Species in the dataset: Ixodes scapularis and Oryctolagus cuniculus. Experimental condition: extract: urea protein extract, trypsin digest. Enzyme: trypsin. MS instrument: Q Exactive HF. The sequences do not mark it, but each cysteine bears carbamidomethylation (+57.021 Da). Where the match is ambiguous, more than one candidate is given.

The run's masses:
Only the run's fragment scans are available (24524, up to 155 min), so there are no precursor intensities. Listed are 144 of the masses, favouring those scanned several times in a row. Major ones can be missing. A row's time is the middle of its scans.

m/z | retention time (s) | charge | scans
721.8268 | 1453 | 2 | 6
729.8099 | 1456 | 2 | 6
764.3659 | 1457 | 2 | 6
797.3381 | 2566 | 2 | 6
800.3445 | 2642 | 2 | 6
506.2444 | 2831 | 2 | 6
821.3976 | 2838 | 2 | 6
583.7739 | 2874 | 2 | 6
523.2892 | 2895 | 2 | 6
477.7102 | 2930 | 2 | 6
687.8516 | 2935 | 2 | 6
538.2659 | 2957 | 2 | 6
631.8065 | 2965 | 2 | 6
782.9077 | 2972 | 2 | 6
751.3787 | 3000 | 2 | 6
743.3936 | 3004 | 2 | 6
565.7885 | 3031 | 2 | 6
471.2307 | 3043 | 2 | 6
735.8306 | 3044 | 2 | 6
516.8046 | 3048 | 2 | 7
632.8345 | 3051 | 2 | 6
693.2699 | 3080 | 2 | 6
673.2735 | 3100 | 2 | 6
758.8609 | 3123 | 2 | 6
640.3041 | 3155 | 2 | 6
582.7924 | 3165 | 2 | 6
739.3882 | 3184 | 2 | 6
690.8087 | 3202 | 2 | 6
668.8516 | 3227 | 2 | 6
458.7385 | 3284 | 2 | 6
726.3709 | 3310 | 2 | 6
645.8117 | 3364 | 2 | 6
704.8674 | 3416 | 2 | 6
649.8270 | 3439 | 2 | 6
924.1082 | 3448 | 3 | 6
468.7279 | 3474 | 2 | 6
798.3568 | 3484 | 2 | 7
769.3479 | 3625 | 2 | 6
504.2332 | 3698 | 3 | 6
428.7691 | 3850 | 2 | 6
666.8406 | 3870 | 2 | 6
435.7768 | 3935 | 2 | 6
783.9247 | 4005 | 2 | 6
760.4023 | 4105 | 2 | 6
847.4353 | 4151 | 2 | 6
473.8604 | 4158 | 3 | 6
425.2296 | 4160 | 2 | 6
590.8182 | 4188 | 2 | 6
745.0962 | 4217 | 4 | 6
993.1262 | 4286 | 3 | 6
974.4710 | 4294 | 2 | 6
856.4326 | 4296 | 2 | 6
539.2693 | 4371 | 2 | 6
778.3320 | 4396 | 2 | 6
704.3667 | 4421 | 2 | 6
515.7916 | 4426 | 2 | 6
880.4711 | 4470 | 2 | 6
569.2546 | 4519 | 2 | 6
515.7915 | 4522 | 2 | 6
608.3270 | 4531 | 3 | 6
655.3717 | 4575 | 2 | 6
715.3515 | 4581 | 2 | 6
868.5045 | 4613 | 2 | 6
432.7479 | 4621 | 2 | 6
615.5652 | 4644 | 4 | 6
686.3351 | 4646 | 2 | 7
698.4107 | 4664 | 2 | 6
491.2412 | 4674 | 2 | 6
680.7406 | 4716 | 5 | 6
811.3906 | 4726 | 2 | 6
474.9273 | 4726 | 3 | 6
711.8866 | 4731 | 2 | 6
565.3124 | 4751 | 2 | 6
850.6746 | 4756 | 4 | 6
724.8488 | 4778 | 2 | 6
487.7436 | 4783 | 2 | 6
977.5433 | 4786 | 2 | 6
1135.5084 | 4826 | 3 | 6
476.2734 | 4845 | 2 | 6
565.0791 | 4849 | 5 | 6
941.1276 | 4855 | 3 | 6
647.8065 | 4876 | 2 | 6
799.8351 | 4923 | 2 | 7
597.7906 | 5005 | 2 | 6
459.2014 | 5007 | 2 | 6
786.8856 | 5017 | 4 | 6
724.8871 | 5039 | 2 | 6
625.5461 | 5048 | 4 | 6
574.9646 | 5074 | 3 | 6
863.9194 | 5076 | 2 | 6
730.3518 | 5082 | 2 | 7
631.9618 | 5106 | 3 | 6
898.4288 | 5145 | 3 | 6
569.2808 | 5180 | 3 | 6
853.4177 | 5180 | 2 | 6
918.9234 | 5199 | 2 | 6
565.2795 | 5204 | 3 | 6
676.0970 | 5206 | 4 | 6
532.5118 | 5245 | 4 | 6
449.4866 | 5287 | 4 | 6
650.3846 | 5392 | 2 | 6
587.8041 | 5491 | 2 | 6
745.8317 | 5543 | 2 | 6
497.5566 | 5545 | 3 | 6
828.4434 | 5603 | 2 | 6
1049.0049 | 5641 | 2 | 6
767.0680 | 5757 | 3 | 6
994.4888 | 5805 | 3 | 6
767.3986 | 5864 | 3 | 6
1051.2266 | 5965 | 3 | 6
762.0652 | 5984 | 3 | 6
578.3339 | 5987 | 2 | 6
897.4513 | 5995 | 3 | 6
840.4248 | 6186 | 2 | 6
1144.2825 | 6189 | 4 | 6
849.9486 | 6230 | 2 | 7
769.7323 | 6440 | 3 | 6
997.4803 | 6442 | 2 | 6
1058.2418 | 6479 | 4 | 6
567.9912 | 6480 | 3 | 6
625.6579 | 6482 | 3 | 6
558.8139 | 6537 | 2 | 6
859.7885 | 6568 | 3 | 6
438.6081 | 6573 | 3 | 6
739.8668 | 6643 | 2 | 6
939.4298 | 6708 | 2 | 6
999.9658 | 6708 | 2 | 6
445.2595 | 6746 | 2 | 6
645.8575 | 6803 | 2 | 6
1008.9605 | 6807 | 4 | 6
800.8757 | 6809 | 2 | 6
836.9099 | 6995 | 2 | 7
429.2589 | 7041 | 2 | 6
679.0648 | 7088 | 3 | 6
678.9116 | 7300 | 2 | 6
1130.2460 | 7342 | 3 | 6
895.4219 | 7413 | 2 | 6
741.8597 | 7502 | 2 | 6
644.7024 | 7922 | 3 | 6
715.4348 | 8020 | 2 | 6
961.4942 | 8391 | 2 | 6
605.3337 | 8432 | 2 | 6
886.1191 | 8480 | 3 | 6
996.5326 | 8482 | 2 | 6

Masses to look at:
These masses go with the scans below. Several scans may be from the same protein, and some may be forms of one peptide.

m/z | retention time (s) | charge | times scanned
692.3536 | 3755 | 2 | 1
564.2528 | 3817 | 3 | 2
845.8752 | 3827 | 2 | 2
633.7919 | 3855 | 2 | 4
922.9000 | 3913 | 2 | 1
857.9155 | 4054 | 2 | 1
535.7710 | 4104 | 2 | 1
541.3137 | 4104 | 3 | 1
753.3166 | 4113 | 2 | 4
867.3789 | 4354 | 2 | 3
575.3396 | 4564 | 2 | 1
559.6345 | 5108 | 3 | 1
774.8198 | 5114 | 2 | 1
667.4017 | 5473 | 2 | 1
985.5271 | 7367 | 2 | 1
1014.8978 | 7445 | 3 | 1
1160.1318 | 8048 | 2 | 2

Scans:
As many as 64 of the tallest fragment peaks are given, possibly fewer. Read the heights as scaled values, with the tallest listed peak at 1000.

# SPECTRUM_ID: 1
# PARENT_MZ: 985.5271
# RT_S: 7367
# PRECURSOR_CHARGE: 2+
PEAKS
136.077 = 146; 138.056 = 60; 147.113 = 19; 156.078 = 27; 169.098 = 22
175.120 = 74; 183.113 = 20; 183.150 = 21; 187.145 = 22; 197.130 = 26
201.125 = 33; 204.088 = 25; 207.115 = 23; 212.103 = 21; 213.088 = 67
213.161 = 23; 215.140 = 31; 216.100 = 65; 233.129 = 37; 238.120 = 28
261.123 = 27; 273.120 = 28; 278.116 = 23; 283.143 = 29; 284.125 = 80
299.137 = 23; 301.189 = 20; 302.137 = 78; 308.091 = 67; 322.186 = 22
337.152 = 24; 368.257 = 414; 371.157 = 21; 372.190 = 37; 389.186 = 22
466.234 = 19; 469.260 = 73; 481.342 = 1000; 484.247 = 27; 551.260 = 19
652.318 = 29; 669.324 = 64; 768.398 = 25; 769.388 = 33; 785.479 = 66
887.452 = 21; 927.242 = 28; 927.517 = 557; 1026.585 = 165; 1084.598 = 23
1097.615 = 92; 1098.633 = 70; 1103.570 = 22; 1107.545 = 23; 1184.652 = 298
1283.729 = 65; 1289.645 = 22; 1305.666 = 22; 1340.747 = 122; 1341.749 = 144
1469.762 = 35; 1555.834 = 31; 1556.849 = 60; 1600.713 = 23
Identified fragments: y1 = 175.120, y2 = 322.186, y3 = 469.260, y7 = 927.517, y8 = 1026.585, y9 = 1097.615, y10 = 1184.652, y11 = 1283.729, y12 = 1340.747, y14 = 1555.834, b3 = 302.137, b2-H2O = 213.088, b3-H2O = 284.125, b5-H2O = 484.247, b7-H2O = 669.324, b8-H2O = 768.398, b8-NH3 = 769.388, internal SQG = 273.120, internal SQGV = 372.190, y12+i = 1341.749
Match: ETALSQGVSAVPTFIFFR (firm)

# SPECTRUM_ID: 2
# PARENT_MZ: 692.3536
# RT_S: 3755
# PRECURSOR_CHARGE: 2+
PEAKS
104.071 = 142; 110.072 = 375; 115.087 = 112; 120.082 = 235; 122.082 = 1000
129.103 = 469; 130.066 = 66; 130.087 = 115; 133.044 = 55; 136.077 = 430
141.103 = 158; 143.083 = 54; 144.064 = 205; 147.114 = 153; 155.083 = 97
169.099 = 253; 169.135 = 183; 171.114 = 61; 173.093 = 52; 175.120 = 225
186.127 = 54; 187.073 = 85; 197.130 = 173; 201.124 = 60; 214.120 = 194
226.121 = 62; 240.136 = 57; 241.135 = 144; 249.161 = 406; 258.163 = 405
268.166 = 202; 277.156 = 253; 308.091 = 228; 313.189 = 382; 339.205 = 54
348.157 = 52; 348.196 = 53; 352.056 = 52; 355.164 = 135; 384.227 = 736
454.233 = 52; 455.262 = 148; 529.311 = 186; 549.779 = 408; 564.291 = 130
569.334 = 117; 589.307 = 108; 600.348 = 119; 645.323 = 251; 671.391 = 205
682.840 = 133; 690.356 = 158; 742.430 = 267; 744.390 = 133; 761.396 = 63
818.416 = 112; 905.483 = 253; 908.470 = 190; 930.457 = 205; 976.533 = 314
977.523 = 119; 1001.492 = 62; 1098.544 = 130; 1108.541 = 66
Identified fragments: y1 = 147.114, y6 = 645.323, y7 = 744.390, y9 = 930.457, y10 = 1001.492, y11 = 1098.544, y11(2+) = 549.779, y1-H2O = 129.103, y1-NH3 = 130.087, a2 = 258.163
Match: WVPAGEVGPNETK (firm)

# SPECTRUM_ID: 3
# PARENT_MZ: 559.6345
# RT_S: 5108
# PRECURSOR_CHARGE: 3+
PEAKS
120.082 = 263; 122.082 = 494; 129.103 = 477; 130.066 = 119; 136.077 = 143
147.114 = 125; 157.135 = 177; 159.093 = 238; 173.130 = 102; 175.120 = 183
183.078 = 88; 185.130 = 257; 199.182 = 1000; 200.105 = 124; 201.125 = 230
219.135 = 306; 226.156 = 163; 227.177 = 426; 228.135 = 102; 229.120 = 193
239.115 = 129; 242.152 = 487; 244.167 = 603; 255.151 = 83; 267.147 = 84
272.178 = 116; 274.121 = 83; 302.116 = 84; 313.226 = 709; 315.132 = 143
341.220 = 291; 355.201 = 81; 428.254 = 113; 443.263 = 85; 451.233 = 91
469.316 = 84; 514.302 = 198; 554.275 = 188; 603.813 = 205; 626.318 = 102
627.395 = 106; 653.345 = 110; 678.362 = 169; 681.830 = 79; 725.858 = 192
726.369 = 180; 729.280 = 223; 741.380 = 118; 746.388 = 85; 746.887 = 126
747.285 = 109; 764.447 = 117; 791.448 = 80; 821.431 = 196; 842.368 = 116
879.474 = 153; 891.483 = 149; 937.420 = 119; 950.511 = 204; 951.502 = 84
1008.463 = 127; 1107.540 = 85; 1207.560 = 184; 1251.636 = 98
Identified fragments: y1 = 147.114, y2 = 244.167, y4 = 443.263, y5 = 514.302, y6 = 627.395, y7 = 764.447, y8 = 879.474, y9 = 950.511, y11 = 1251.636, y11(2+) = 626.318, y13(2+) = 725.858, b2 = 227.177, b12(2+) = 653.345, y1-H2O = 129.103, y2-H2O = 226.156, y3-NH3 = 355.201, y12-NH3(2+) = 681.830, a2 = 199.182, internal AQD = 315.132, imm W = 159.093
Match: LLAQDWADHLAAQPK (firm)

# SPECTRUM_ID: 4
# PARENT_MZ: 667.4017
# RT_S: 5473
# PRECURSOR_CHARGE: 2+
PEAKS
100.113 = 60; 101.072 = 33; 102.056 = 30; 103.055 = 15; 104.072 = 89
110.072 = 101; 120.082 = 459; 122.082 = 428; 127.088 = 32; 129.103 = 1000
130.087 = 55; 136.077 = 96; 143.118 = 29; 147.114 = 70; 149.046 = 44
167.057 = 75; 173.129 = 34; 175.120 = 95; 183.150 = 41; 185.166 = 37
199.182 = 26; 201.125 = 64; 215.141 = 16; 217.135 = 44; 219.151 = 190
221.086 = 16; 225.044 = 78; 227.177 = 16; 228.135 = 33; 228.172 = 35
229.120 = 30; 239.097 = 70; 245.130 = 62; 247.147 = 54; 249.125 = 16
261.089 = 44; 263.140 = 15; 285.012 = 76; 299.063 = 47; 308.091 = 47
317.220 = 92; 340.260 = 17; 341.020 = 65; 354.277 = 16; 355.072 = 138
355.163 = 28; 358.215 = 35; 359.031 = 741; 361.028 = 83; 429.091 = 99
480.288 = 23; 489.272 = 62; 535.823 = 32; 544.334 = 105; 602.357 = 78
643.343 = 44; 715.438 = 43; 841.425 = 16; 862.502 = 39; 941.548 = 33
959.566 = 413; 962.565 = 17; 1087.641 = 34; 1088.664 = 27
Identified fragments: y1 = 147.114, y3 = 317.220, y5 = 489.272, y6 = 602.357, y7 = 715.438, y8 = 862.502, y9 = 959.566, y9(2+) = 480.288, y10(2+) = 544.334, b2 = 247.147, y1-H2O = 129.103, y1-NH3 = 130.087, y9-H2O = 941.548, y10-NH3(2+) = 535.823, b3-NH3 = 358.215, a2 = 219.151, imm F = 120.082
Match: FVKPFIIGDGLK (firm)

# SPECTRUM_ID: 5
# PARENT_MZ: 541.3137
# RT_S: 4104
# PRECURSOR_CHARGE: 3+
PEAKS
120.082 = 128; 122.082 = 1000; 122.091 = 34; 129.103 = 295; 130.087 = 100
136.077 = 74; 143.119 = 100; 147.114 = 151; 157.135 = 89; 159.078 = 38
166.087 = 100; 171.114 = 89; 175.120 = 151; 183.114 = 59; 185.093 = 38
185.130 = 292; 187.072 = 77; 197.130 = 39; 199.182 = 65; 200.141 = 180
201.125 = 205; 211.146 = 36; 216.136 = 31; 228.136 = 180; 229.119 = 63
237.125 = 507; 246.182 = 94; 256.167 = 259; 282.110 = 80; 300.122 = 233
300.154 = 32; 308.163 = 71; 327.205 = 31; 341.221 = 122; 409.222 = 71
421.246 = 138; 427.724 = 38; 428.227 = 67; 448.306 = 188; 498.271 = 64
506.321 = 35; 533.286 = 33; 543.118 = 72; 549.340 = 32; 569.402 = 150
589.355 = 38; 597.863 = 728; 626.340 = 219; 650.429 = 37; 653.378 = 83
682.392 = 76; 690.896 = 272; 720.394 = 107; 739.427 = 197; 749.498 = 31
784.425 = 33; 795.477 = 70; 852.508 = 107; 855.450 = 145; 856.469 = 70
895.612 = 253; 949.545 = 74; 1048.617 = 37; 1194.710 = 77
Identified fragments: y1 = 147.114, y2 = 246.182, y5 = 569.402, y8 = 895.612, y8(2+) = 448.306, y10(2+) = 549.340, y11 = 1194.710, y11(2+) = 597.863, y13(2+) = 690.896, y1-H2O = 129.103, y1-NH3 = 130.087, y11-NH3(2+) = 589.355, y12-H2O(2+) = 653.378, internal GLG = 228.136, internal PSD-H2O = 282.110, internal PSD = 300.122, internal PTK = 327.205, internal PTKPLI = 650.429
Match: AGLGEPSDPTKPLIVK (good)

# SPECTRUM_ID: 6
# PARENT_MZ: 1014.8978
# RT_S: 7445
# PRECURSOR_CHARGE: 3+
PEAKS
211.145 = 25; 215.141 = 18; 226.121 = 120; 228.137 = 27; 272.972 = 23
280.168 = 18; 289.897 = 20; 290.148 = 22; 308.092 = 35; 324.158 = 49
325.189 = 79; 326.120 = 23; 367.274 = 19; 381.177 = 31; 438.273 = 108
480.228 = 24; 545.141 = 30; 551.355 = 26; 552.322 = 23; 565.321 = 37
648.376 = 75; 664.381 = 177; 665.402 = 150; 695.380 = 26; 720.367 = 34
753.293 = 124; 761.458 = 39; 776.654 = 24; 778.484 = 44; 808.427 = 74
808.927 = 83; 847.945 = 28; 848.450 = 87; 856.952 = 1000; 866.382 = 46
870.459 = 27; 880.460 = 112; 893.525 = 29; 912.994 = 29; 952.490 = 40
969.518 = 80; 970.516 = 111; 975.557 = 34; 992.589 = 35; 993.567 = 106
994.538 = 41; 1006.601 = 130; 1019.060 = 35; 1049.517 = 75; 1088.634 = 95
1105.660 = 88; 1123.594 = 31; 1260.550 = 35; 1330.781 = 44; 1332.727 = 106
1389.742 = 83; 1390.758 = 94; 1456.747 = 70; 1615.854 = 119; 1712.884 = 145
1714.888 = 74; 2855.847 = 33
Identified fragments: y2 = 290.148, y4 = 565.321, y5 = 664.381, y7 = 880.460, y11 = 1332.727, y12 = 1389.742, y12(2+) = 695.380, y14 = 1615.854, y14(2+) = 808.427, y15 = 1712.884, y15(2+) = 856.952, y17(2+) = 969.518, b2 = 211.145, b4 = 438.273, b5 = 551.355, b6 = 665.402, b7 = 778.484, b9 = 1006.601, b10 = 1105.660, b12 = 1330.781, y15-H2O(2+) = 847.945, y15-NH3(2+) = 848.450, b6-NH3 = 648.376, b7-NH3 = 761.458, b10-NH3 = 1088.634, internal IT = 215.141, internal PQ = 226.121, internal LN = 228.137, internal PPE = 324.158, internal PLN = 325.189, internal PPEG = 381.177, y14(2+)+i = 808.927
Match: LPLNINILDVPQPPEGPLEITDVFKDR (firm)

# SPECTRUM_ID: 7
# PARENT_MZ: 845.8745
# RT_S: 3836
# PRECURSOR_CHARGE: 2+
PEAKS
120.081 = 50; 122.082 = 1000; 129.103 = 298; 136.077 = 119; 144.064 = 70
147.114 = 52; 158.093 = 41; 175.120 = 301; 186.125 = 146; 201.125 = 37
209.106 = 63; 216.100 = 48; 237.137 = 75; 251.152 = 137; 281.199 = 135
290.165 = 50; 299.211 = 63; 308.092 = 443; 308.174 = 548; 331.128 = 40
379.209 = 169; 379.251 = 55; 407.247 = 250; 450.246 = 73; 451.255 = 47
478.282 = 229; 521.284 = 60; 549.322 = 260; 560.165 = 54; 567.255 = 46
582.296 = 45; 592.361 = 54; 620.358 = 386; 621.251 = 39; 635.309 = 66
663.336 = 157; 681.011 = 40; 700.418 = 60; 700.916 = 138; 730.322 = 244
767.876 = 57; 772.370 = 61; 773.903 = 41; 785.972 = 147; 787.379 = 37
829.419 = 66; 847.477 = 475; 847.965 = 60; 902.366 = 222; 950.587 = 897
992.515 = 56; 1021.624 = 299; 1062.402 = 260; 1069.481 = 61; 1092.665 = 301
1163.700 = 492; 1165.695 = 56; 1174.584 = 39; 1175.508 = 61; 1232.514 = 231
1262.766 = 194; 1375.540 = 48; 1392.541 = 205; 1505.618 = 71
Identified fragments: y1 = 175.120, y4 = 567.255, y5 = 730.322, y7 = 902.366, y8 = 1062.402, y10 = 1232.514, y11 = 1392.541, y12 = 1505.618, b2 = 186.125, b3 = 299.211, y1-NH3 = 158.093, b3-H2O = 281.199, imm Y = 136.077
Match: GKLCGLCGDYNYDR (fair); GKLCGICGDYNYDR (speculative)

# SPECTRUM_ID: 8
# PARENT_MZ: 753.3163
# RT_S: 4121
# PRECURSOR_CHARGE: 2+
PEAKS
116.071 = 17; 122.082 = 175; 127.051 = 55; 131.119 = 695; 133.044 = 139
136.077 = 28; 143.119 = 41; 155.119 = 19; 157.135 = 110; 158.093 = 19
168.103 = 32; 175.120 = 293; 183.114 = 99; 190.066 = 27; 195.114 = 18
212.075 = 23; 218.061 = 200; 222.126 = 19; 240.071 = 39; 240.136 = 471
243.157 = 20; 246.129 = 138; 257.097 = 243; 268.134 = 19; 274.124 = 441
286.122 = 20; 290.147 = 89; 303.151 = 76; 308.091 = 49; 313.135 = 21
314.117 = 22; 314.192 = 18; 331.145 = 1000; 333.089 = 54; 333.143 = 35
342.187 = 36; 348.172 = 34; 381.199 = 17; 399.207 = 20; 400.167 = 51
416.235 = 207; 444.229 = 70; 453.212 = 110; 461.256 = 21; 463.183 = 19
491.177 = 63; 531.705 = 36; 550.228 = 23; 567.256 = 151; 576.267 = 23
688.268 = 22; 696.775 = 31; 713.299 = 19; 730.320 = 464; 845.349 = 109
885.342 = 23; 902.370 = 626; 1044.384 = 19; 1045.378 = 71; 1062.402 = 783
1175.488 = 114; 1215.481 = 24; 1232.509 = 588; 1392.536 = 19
Identified fragments: y1 = 175.120, y2 = 290.147, y3 = 453.212, y4 = 567.256, y5 = 730.320, y6 = 845.349, y7 = 902.370, y8 = 1062.402, y8(2+) = 531.705, y9 = 1175.488, y10 = 1232.509, y11 = 1392.536, y11(2+) = 696.775, b2 = 274.124, b3 = 331.145, b4 = 444.229, y1-NH3 = 158.093, y4-NH3 = 550.228, y5-NH3 = 713.299, y7-NH3 = 885.342, y8-H2O = 1044.384, y8-NH3 = 1045.378, y10-NH3 = 1215.481, b3-H2O = 313.135, a2 = 246.129, a3 = 303.151, a4 = 416.235, internal CG-CO = 190.066, internal CG = 218.061, internal CGD = 333.089, internal CGLC = 491.177, imm C(cam) = 133.044, imm Y = 136.077
Match: LCGLCGDYNYDR (fair); LCGICGDYNYDR (speculative)

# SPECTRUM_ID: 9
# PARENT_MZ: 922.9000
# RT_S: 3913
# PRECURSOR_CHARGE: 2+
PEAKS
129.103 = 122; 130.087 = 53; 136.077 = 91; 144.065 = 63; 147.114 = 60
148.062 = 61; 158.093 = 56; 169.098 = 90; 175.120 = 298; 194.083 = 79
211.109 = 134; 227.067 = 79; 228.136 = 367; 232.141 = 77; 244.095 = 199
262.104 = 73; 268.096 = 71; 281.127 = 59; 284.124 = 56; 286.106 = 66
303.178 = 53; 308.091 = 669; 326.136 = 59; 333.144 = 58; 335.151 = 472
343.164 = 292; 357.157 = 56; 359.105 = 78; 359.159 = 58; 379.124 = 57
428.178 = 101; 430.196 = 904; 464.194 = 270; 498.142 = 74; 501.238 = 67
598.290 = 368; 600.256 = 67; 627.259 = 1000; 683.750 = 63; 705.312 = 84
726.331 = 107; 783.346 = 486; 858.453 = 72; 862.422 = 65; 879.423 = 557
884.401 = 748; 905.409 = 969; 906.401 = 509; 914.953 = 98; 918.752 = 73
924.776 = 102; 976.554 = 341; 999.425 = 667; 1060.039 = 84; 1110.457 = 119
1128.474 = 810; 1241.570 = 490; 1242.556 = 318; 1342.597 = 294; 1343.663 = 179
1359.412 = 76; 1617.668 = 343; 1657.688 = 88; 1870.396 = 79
Identified fragments: y1 = 175.120, y2 = 335.151, y3 = 464.194, y4 = 627.259, y5 = 726.331, y6 = 783.346, y7 = 884.401, y8 = 999.425, y9 = 1128.474, y10 = 1241.570, y11 = 1342.597, y13 = 1617.668, b2 = 228.136, b3 = 343.164, y1-NH3 = 158.093, y9-H2O = 1110.457, b2-NH3 = 211.109, b3-NH3 = 326.136, internal QD = 244.095, imm Y = 136.077
Match: VQDCTLEDTGVYECR (firm)

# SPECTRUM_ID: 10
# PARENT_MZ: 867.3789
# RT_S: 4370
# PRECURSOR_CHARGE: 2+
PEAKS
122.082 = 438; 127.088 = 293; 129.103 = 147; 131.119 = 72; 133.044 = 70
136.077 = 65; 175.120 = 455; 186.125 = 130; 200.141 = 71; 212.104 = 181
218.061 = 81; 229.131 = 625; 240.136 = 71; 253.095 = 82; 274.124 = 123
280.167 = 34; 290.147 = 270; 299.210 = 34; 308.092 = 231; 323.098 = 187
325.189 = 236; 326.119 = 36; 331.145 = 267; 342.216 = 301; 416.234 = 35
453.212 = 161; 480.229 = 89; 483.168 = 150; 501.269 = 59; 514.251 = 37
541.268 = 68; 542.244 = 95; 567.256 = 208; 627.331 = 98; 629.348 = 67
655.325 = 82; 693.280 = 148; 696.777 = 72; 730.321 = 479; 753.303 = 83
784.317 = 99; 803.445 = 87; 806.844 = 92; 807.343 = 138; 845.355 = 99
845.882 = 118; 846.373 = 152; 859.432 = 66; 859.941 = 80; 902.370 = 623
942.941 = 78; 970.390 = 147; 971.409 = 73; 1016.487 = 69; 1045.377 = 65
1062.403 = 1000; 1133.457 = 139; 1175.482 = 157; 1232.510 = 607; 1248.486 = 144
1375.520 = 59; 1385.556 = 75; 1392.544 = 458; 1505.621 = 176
Identified fragments: y1 = 175.120, y2 = 290.147, y3 = 453.212, y4 = 567.256, y5 = 730.321, y6 = 845.355, y7 = 902.370, y8 = 1062.403, y9 = 1175.482, y10 = 1232.510, y11 = 1392.544, y11(2+) = 696.777, y12 = 1505.621, b2 = 229.131, b3 = 342.216, y8-NH3 = 1045.377, y11-NH3 = 1375.520, b2-NH3 = 212.104, b3-NH3 = 325.189, b5-NH3 = 542.244, b6-NH3 = 655.325, internal CG = 218.061, internal LC = 274.124, internal LCG = 331.145, imm C(cam) = 133.044, imm Y = 136.077
Match: GK(carb)LCGLCGDYNYDR (fair); (carb)-GKLCGLCGDYNYDR (speculative)

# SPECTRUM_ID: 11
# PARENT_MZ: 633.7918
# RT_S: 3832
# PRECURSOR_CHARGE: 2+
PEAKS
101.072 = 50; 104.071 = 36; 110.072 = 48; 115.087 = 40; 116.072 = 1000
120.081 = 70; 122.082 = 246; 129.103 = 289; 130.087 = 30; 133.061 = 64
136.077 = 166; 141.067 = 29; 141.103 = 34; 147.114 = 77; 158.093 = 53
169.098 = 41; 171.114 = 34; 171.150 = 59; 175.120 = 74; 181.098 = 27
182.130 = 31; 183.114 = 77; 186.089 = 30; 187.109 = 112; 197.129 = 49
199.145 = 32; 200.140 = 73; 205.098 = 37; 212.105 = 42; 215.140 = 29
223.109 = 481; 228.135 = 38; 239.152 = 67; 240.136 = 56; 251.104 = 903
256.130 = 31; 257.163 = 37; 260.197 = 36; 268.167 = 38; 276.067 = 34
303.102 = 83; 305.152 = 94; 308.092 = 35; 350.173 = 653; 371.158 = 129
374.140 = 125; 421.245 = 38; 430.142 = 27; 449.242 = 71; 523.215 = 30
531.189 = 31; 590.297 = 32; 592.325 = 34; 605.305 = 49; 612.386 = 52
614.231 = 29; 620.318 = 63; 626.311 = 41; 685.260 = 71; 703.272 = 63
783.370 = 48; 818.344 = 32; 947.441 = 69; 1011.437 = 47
Identified fragments: y1 = 116.072, y2 = 187.109, y8 = 818.344, b2 = 251.104, b3 = 350.173, b4 = 449.242, y2-H2O = 169.098, y7-H2O = 703.272, a2 = 223.109, a4 = 421.245, internal VV-CO = 171.150, internal VP = 197.129, internal VV = 199.145, internal PAS = 256.130, internal VPA = 268.167, internal DC = 276.067, internal PASD = 371.158, internal PASDC = 531.189, imm Y = 136.077
Match: SYVVPASDCTAP (good)

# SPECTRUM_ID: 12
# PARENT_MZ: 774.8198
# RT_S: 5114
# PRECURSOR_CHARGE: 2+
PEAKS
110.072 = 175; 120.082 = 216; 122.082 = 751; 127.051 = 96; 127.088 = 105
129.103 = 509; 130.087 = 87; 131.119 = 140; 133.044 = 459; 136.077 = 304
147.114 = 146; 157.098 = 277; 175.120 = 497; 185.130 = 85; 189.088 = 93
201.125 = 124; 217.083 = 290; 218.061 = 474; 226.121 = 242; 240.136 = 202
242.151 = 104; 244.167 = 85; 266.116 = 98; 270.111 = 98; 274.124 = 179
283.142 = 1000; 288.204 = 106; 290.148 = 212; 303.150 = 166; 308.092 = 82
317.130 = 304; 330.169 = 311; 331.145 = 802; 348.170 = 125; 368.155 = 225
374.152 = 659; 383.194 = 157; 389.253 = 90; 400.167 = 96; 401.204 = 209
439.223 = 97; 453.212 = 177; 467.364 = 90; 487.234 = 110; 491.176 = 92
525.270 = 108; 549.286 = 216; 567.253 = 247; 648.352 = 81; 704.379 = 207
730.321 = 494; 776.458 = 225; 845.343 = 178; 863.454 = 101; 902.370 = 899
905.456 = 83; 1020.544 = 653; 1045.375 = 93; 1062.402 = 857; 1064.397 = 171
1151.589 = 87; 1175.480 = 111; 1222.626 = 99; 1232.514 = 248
Identified fragments: y1 = 175.120, y2 = 290.148, y3 = 453.212, y4 = 567.253, y5 = 730.321, y6 = 845.343, y7 = 902.370, y8 = 1062.402, y9 = 1175.480, y10 = 1232.514, b1 = 157.098, b2 = 317.130, b3 = 374.152, b4 = 487.234, y8-NH3 = 1045.375, a1 = 129.103, internal CGL = 331.145, internal CGLC = 491.176, imm C(cam) = 133.044, imm Y = 136.077
Match: (carb)-LCGLCGDYNYDR (good)

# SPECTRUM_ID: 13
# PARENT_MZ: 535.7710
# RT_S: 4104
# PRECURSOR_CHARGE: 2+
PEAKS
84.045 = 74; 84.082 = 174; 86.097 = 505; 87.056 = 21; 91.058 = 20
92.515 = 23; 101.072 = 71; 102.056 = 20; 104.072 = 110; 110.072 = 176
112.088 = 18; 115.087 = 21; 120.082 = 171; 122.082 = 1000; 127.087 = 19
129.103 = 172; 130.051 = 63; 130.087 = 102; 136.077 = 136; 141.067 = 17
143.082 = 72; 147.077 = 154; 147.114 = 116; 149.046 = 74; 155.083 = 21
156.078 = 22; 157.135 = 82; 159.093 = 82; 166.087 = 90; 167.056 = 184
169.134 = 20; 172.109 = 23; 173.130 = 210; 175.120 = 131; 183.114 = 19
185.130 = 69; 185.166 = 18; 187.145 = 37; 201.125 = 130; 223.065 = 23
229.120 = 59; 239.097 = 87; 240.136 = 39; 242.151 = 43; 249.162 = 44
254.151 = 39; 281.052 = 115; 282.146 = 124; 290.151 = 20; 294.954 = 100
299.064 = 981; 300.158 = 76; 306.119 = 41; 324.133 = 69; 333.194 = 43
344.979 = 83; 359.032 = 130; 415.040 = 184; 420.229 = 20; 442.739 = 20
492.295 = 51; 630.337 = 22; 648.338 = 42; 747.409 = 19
Identified fragments: y1 = 147.114, y2 = 333.194, y3 = 420.229, y5 = 648.338, y6 = 747.409, y7(2+) = 442.739, b3 = 324.133, y1-H2O = 129.103, y1-NH3 = 130.087, b3-H2O = 306.119, imm K-NH3 = 84.082, imm L/I = 86.097, imm H = 110.072, imm W = 159.093
Match: ADHVDLSWK (firm)

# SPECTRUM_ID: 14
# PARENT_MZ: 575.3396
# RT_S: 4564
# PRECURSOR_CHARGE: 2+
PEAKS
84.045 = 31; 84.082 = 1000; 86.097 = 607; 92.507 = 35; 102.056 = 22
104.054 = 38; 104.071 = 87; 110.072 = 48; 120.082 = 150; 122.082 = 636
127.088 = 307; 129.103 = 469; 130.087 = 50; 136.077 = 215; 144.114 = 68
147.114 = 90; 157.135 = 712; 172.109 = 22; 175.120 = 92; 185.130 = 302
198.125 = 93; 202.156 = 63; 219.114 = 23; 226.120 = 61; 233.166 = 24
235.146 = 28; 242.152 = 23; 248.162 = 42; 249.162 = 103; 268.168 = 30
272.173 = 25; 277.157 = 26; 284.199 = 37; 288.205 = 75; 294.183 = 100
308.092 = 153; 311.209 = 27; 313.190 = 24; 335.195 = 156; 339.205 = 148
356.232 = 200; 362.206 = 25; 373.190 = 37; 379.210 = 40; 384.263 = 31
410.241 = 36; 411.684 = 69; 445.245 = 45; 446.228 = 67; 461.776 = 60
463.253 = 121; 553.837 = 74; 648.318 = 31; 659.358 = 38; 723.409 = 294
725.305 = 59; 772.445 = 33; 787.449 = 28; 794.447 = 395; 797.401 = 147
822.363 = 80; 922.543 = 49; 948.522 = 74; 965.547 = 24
Identified fragments: y1 = 147.114, y2 = 248.162, y3 = 335.195, y4 = 463.253, y6 = 723.409, y6(2+) = 362.206, y7 = 794.447, y8 = 965.547, b2 = 185.130, b3 = 356.232, y1-H2O = 129.103, y1-NH3 = 130.087, y4-H2O = 445.245, y4-NH3 = 446.228, y8-NH3 = 948.522, b3-NH3 = 339.205, b4-NH3 = 410.241, a2 = 157.135, internal AF = 219.114, internal IQ = 242.152, imm Q-NH3 = 84.045, imm K-NH3 = 84.082, imm L/I = 86.097, imm F = 120.082
Match: ALK(carb)AFIQSTK (good)

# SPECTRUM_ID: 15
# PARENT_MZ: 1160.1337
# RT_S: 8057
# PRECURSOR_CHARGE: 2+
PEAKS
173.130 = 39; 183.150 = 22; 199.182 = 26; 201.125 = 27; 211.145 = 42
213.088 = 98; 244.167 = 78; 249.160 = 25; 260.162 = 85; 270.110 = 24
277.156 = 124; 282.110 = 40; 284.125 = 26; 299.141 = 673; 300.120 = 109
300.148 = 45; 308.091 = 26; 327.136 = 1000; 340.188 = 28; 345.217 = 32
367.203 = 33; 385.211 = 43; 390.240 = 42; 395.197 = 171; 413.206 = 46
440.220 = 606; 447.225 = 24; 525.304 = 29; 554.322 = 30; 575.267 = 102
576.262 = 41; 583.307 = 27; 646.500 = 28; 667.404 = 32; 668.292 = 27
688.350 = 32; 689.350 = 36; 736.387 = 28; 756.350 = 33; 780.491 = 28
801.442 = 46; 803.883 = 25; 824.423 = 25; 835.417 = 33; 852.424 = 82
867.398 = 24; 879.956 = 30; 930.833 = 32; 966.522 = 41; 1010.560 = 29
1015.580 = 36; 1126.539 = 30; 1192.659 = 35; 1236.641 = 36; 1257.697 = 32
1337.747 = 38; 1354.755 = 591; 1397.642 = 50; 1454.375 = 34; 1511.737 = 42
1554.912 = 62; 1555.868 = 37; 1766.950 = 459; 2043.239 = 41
Identified fragments: y2 = 244.167, y3 = 345.217, y5 = 575.267, y6 = 688.350, y7 = 801.442, y9 = 1015.580, y11 = 1257.697, y12 = 1354.755, y16 = 1766.950, b2 = 327.136, b3 = 440.220, b7 = 852.424, y12-NH3 = 1337.747, a2 = 299.141, a7 = 824.423, internal SL-CO = 173.130, internal LP-CO = 183.150, internal SL = 201.125, internal LP = 211.145, internal PD = 213.088, internal YL-CO = 249.160, internal YL = 277.156, internal PDS-H2O = 282.110, internal PDS = 300.120, internal PLE = 340.188, internal YLL = 390.240, internal LPDS = 413.206, internal PLETL = 554.322, internal PLETLL = 667.404
Match: YYLLPDSLPLETLLIDDTPK (firm)

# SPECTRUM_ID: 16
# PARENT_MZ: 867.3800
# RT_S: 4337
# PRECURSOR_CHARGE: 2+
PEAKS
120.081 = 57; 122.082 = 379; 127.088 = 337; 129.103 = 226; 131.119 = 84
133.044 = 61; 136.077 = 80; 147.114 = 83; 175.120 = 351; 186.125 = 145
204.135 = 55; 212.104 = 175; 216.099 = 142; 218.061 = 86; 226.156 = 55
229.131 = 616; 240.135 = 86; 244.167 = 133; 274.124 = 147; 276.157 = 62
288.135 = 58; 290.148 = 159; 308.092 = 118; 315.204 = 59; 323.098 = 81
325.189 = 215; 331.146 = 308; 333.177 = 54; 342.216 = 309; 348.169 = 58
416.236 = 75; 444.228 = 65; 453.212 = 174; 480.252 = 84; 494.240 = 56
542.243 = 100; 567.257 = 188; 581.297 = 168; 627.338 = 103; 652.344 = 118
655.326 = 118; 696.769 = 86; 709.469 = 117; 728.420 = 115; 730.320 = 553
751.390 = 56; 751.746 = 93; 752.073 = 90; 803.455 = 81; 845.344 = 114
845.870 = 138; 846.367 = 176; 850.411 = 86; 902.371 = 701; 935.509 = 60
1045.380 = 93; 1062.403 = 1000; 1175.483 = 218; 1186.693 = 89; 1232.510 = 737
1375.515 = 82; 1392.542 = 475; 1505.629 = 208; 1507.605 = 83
Identified fragments: y1 = 175.120, y2 = 290.148, y3 = 453.212, y4 = 567.257, y5 = 730.320, y6 = 845.344, y7 = 902.371, y8 = 1062.403, y9 = 1175.483, y10 = 1232.510, y11 = 1392.542, y11(2+) = 696.769, y12 = 1505.629, b2 = 229.131, b3 = 342.216, y8-NH3 = 1045.380, y11-NH3 = 1375.515, b2-NH3 = 212.104, b3-NH3 = 325.189, b5-NH3 = 542.243, b6-NH3 = 655.326, internal CG = 218.061, internal LC = 274.124, internal LCG = 331.146, internal LCGL = 444.228, imm C(cam) = 133.044, imm Y = 136.077
Match: GK(carb)LCGLCGDYNYDR (tentative); (carb)-GKLCGLCGDYNYDR (tentative)

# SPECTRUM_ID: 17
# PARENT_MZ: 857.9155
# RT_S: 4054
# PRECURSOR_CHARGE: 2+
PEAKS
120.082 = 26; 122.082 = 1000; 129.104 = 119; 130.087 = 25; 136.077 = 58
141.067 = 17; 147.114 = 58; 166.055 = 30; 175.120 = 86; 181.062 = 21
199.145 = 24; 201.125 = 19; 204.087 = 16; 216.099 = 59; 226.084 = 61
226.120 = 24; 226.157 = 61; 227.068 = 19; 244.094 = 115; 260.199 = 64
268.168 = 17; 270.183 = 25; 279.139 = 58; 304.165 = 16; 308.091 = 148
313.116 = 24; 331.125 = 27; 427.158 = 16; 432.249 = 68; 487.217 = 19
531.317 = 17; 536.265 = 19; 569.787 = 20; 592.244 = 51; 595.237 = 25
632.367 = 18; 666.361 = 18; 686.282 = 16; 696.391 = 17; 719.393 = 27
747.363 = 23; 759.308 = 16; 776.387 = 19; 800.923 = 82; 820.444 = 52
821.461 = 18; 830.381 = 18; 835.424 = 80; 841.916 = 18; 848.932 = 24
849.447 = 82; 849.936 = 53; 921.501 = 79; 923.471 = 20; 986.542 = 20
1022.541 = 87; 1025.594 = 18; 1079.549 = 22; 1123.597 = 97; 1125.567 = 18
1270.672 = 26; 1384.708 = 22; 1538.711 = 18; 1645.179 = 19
Identified fragments: y1 = 147.114, y2 = 260.199, y4 = 432.249, y5 = 531.317, y6 = 632.367, y7 = 719.393, y8 = 820.444, y9 = 921.501, y10 = 1022.541, y11 = 1123.597, y12 = 1270.672, y13 = 1384.708, b2 = 244.094, b3 = 331.125, b5 = 592.244, y1-H2O = 129.104, y1-NH3 = 130.087, b2-H2O = 226.084, b2-NH3 = 227.068, b3-H2O = 313.116, b4-H2O = 427.158, a2 = 216.099, imm F = 120.082
Match: NESNFTTTTSTVGDLK (firm)

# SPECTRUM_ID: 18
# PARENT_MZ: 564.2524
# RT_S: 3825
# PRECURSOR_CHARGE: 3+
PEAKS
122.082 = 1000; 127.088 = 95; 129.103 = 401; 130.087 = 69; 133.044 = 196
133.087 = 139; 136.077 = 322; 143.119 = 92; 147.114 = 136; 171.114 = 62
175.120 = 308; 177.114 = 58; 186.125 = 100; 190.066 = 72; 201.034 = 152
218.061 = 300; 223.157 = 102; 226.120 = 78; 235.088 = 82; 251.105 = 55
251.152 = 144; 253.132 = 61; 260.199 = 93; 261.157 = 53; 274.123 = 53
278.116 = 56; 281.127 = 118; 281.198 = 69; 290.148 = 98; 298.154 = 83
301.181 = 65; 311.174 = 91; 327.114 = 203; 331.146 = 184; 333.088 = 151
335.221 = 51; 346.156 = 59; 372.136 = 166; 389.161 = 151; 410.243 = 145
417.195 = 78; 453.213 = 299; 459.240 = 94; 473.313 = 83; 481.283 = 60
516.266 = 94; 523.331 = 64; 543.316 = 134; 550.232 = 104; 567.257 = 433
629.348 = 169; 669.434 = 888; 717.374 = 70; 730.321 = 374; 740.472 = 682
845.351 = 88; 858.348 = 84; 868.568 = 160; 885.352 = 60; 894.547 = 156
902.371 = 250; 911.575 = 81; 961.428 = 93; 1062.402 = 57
Against scan 12, this peptide measures about 142.11 Da heavier. Shared peaks include that scan's y1, y2, y3, y4, y5, y6, y7 and y8. Shifted by that mass: that scan's b2 to 459.240 (b4 here), b3 to 516.266 (b5 here), b4 to 629.348 (b6 here).
Identified fragments: y1 = 175.120, y2 = 290.148, y3 = 453.213, y4 = 567.257, y5 = 730.321, y6 = 845.351, y7 = 902.371, y8 = 1062.402, b2 = 186.125, b4 = 459.240, b5 = 516.266, b6 = 629.348, b9 = 961.428, y4-NH3 = 550.232, y7-NH3 = 885.352, b3-H2O = 281.198, internal LCG = 331.146, internal CGD = 333.088, imm C(cam) = 133.044, imm Y = 136.077
Match: GKLCGLCGDYNYDR (fair); GKLCGICGDYNYDR (speculative)

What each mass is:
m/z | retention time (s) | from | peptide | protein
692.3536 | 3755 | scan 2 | WVPAGEVGPNETK | Putative receptor mediating netrin-dependent axon guidance (A0A4D5S2C4)
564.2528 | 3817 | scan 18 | GKLCGLCGDYNYDR (I or L uncertain) | Putative vitellogenin-2 (A0A4D5RG15)
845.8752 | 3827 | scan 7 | GKLCGLCGDYNYDR (I or L uncertain) | Putative vitellogenin-2 (A0A4D5RG15)
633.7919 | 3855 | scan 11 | SYVVPASDCTAP | Putative vitellogenin-2 (A0A4D5RG15)
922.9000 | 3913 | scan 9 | VQDCTLEDTGVYECR | Putative receptor mediating netrin-dependent axon guidance (A0A4D5S2C4)
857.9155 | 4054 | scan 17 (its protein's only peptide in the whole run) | NESNFTTTTSTVGDLK | Putative tomosyn (A0A4D5REV9) (rests on one peptide)
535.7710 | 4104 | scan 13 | ADHVDLSWK | Putative receptor mediating netrin-dependent axon guidance (A0A4D5S2C4)
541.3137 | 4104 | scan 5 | AGLGEPSDPTKPLIVK | Putative receptor mediating netrin-dependent axon guidance (A0A4D5S2C4)
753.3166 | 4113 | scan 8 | LCGLCGDYNYDR (I or L uncertain) | Putative vitellogenin-2 (A0A4D5RG15)
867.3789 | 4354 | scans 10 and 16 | GK(carb)LCGLCGDYNYDR (site uncertain) | Putative vitellogenin-2 (A0A4D5RG15)
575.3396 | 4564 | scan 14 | ALK(carb)AFIQSTK | Putative vitellogenin-2 (A0A4D5RG15)
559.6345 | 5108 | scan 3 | LLAQDWADHLAAQPK | Secreted salivary gland peptide, putative (B7QHM3)
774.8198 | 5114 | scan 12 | (carb)-LCGLCGDYNYDR | Putative vitellogenin-2 (A0A4D5RG15)
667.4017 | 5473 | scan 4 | FVKPFIIGDGLK | Putative receptor mediating netrin-dependent axon guidance (A0A4D5S2C4)
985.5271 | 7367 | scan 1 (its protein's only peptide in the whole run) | ETALSQGVSAVPTFIFFR | Putative thioredoxin-like protein (A0A4D5RVL9) (rests on one peptide)
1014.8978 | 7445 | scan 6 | LPLNINILDVPQPPEGPLEITDVFKDR | Putative receptor mediating netrin-dependent axon guidance (A0A4D5S2C4)
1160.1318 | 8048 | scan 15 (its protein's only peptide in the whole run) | YYLLPDSLPLETLLIDDTPK | Small nuclear ribonucleoprotein Sm D1 (A0A4D5RL09) (rests on one peptide)

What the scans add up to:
- Scans 2, 4, 5, 6, 9 and 13: 6 peptides of Putative receptor mediating netrin-dependent axon guidance (A0A4D5S2C4). These scans cover residues 1276-1290, 1574-1600, 1765-1780, 1783-1794, 1894-1902 and 1927-1939 of its 2633 residues.
- Scans 7, 8, 10, 11, 12, 14, 16 and 18: 4 peptides of Putative vitellogenin-2 (A0A4D5RG15). These scans cover residues 1407-1416, 1492-1505 and 1526-1537 of its 1537 residues.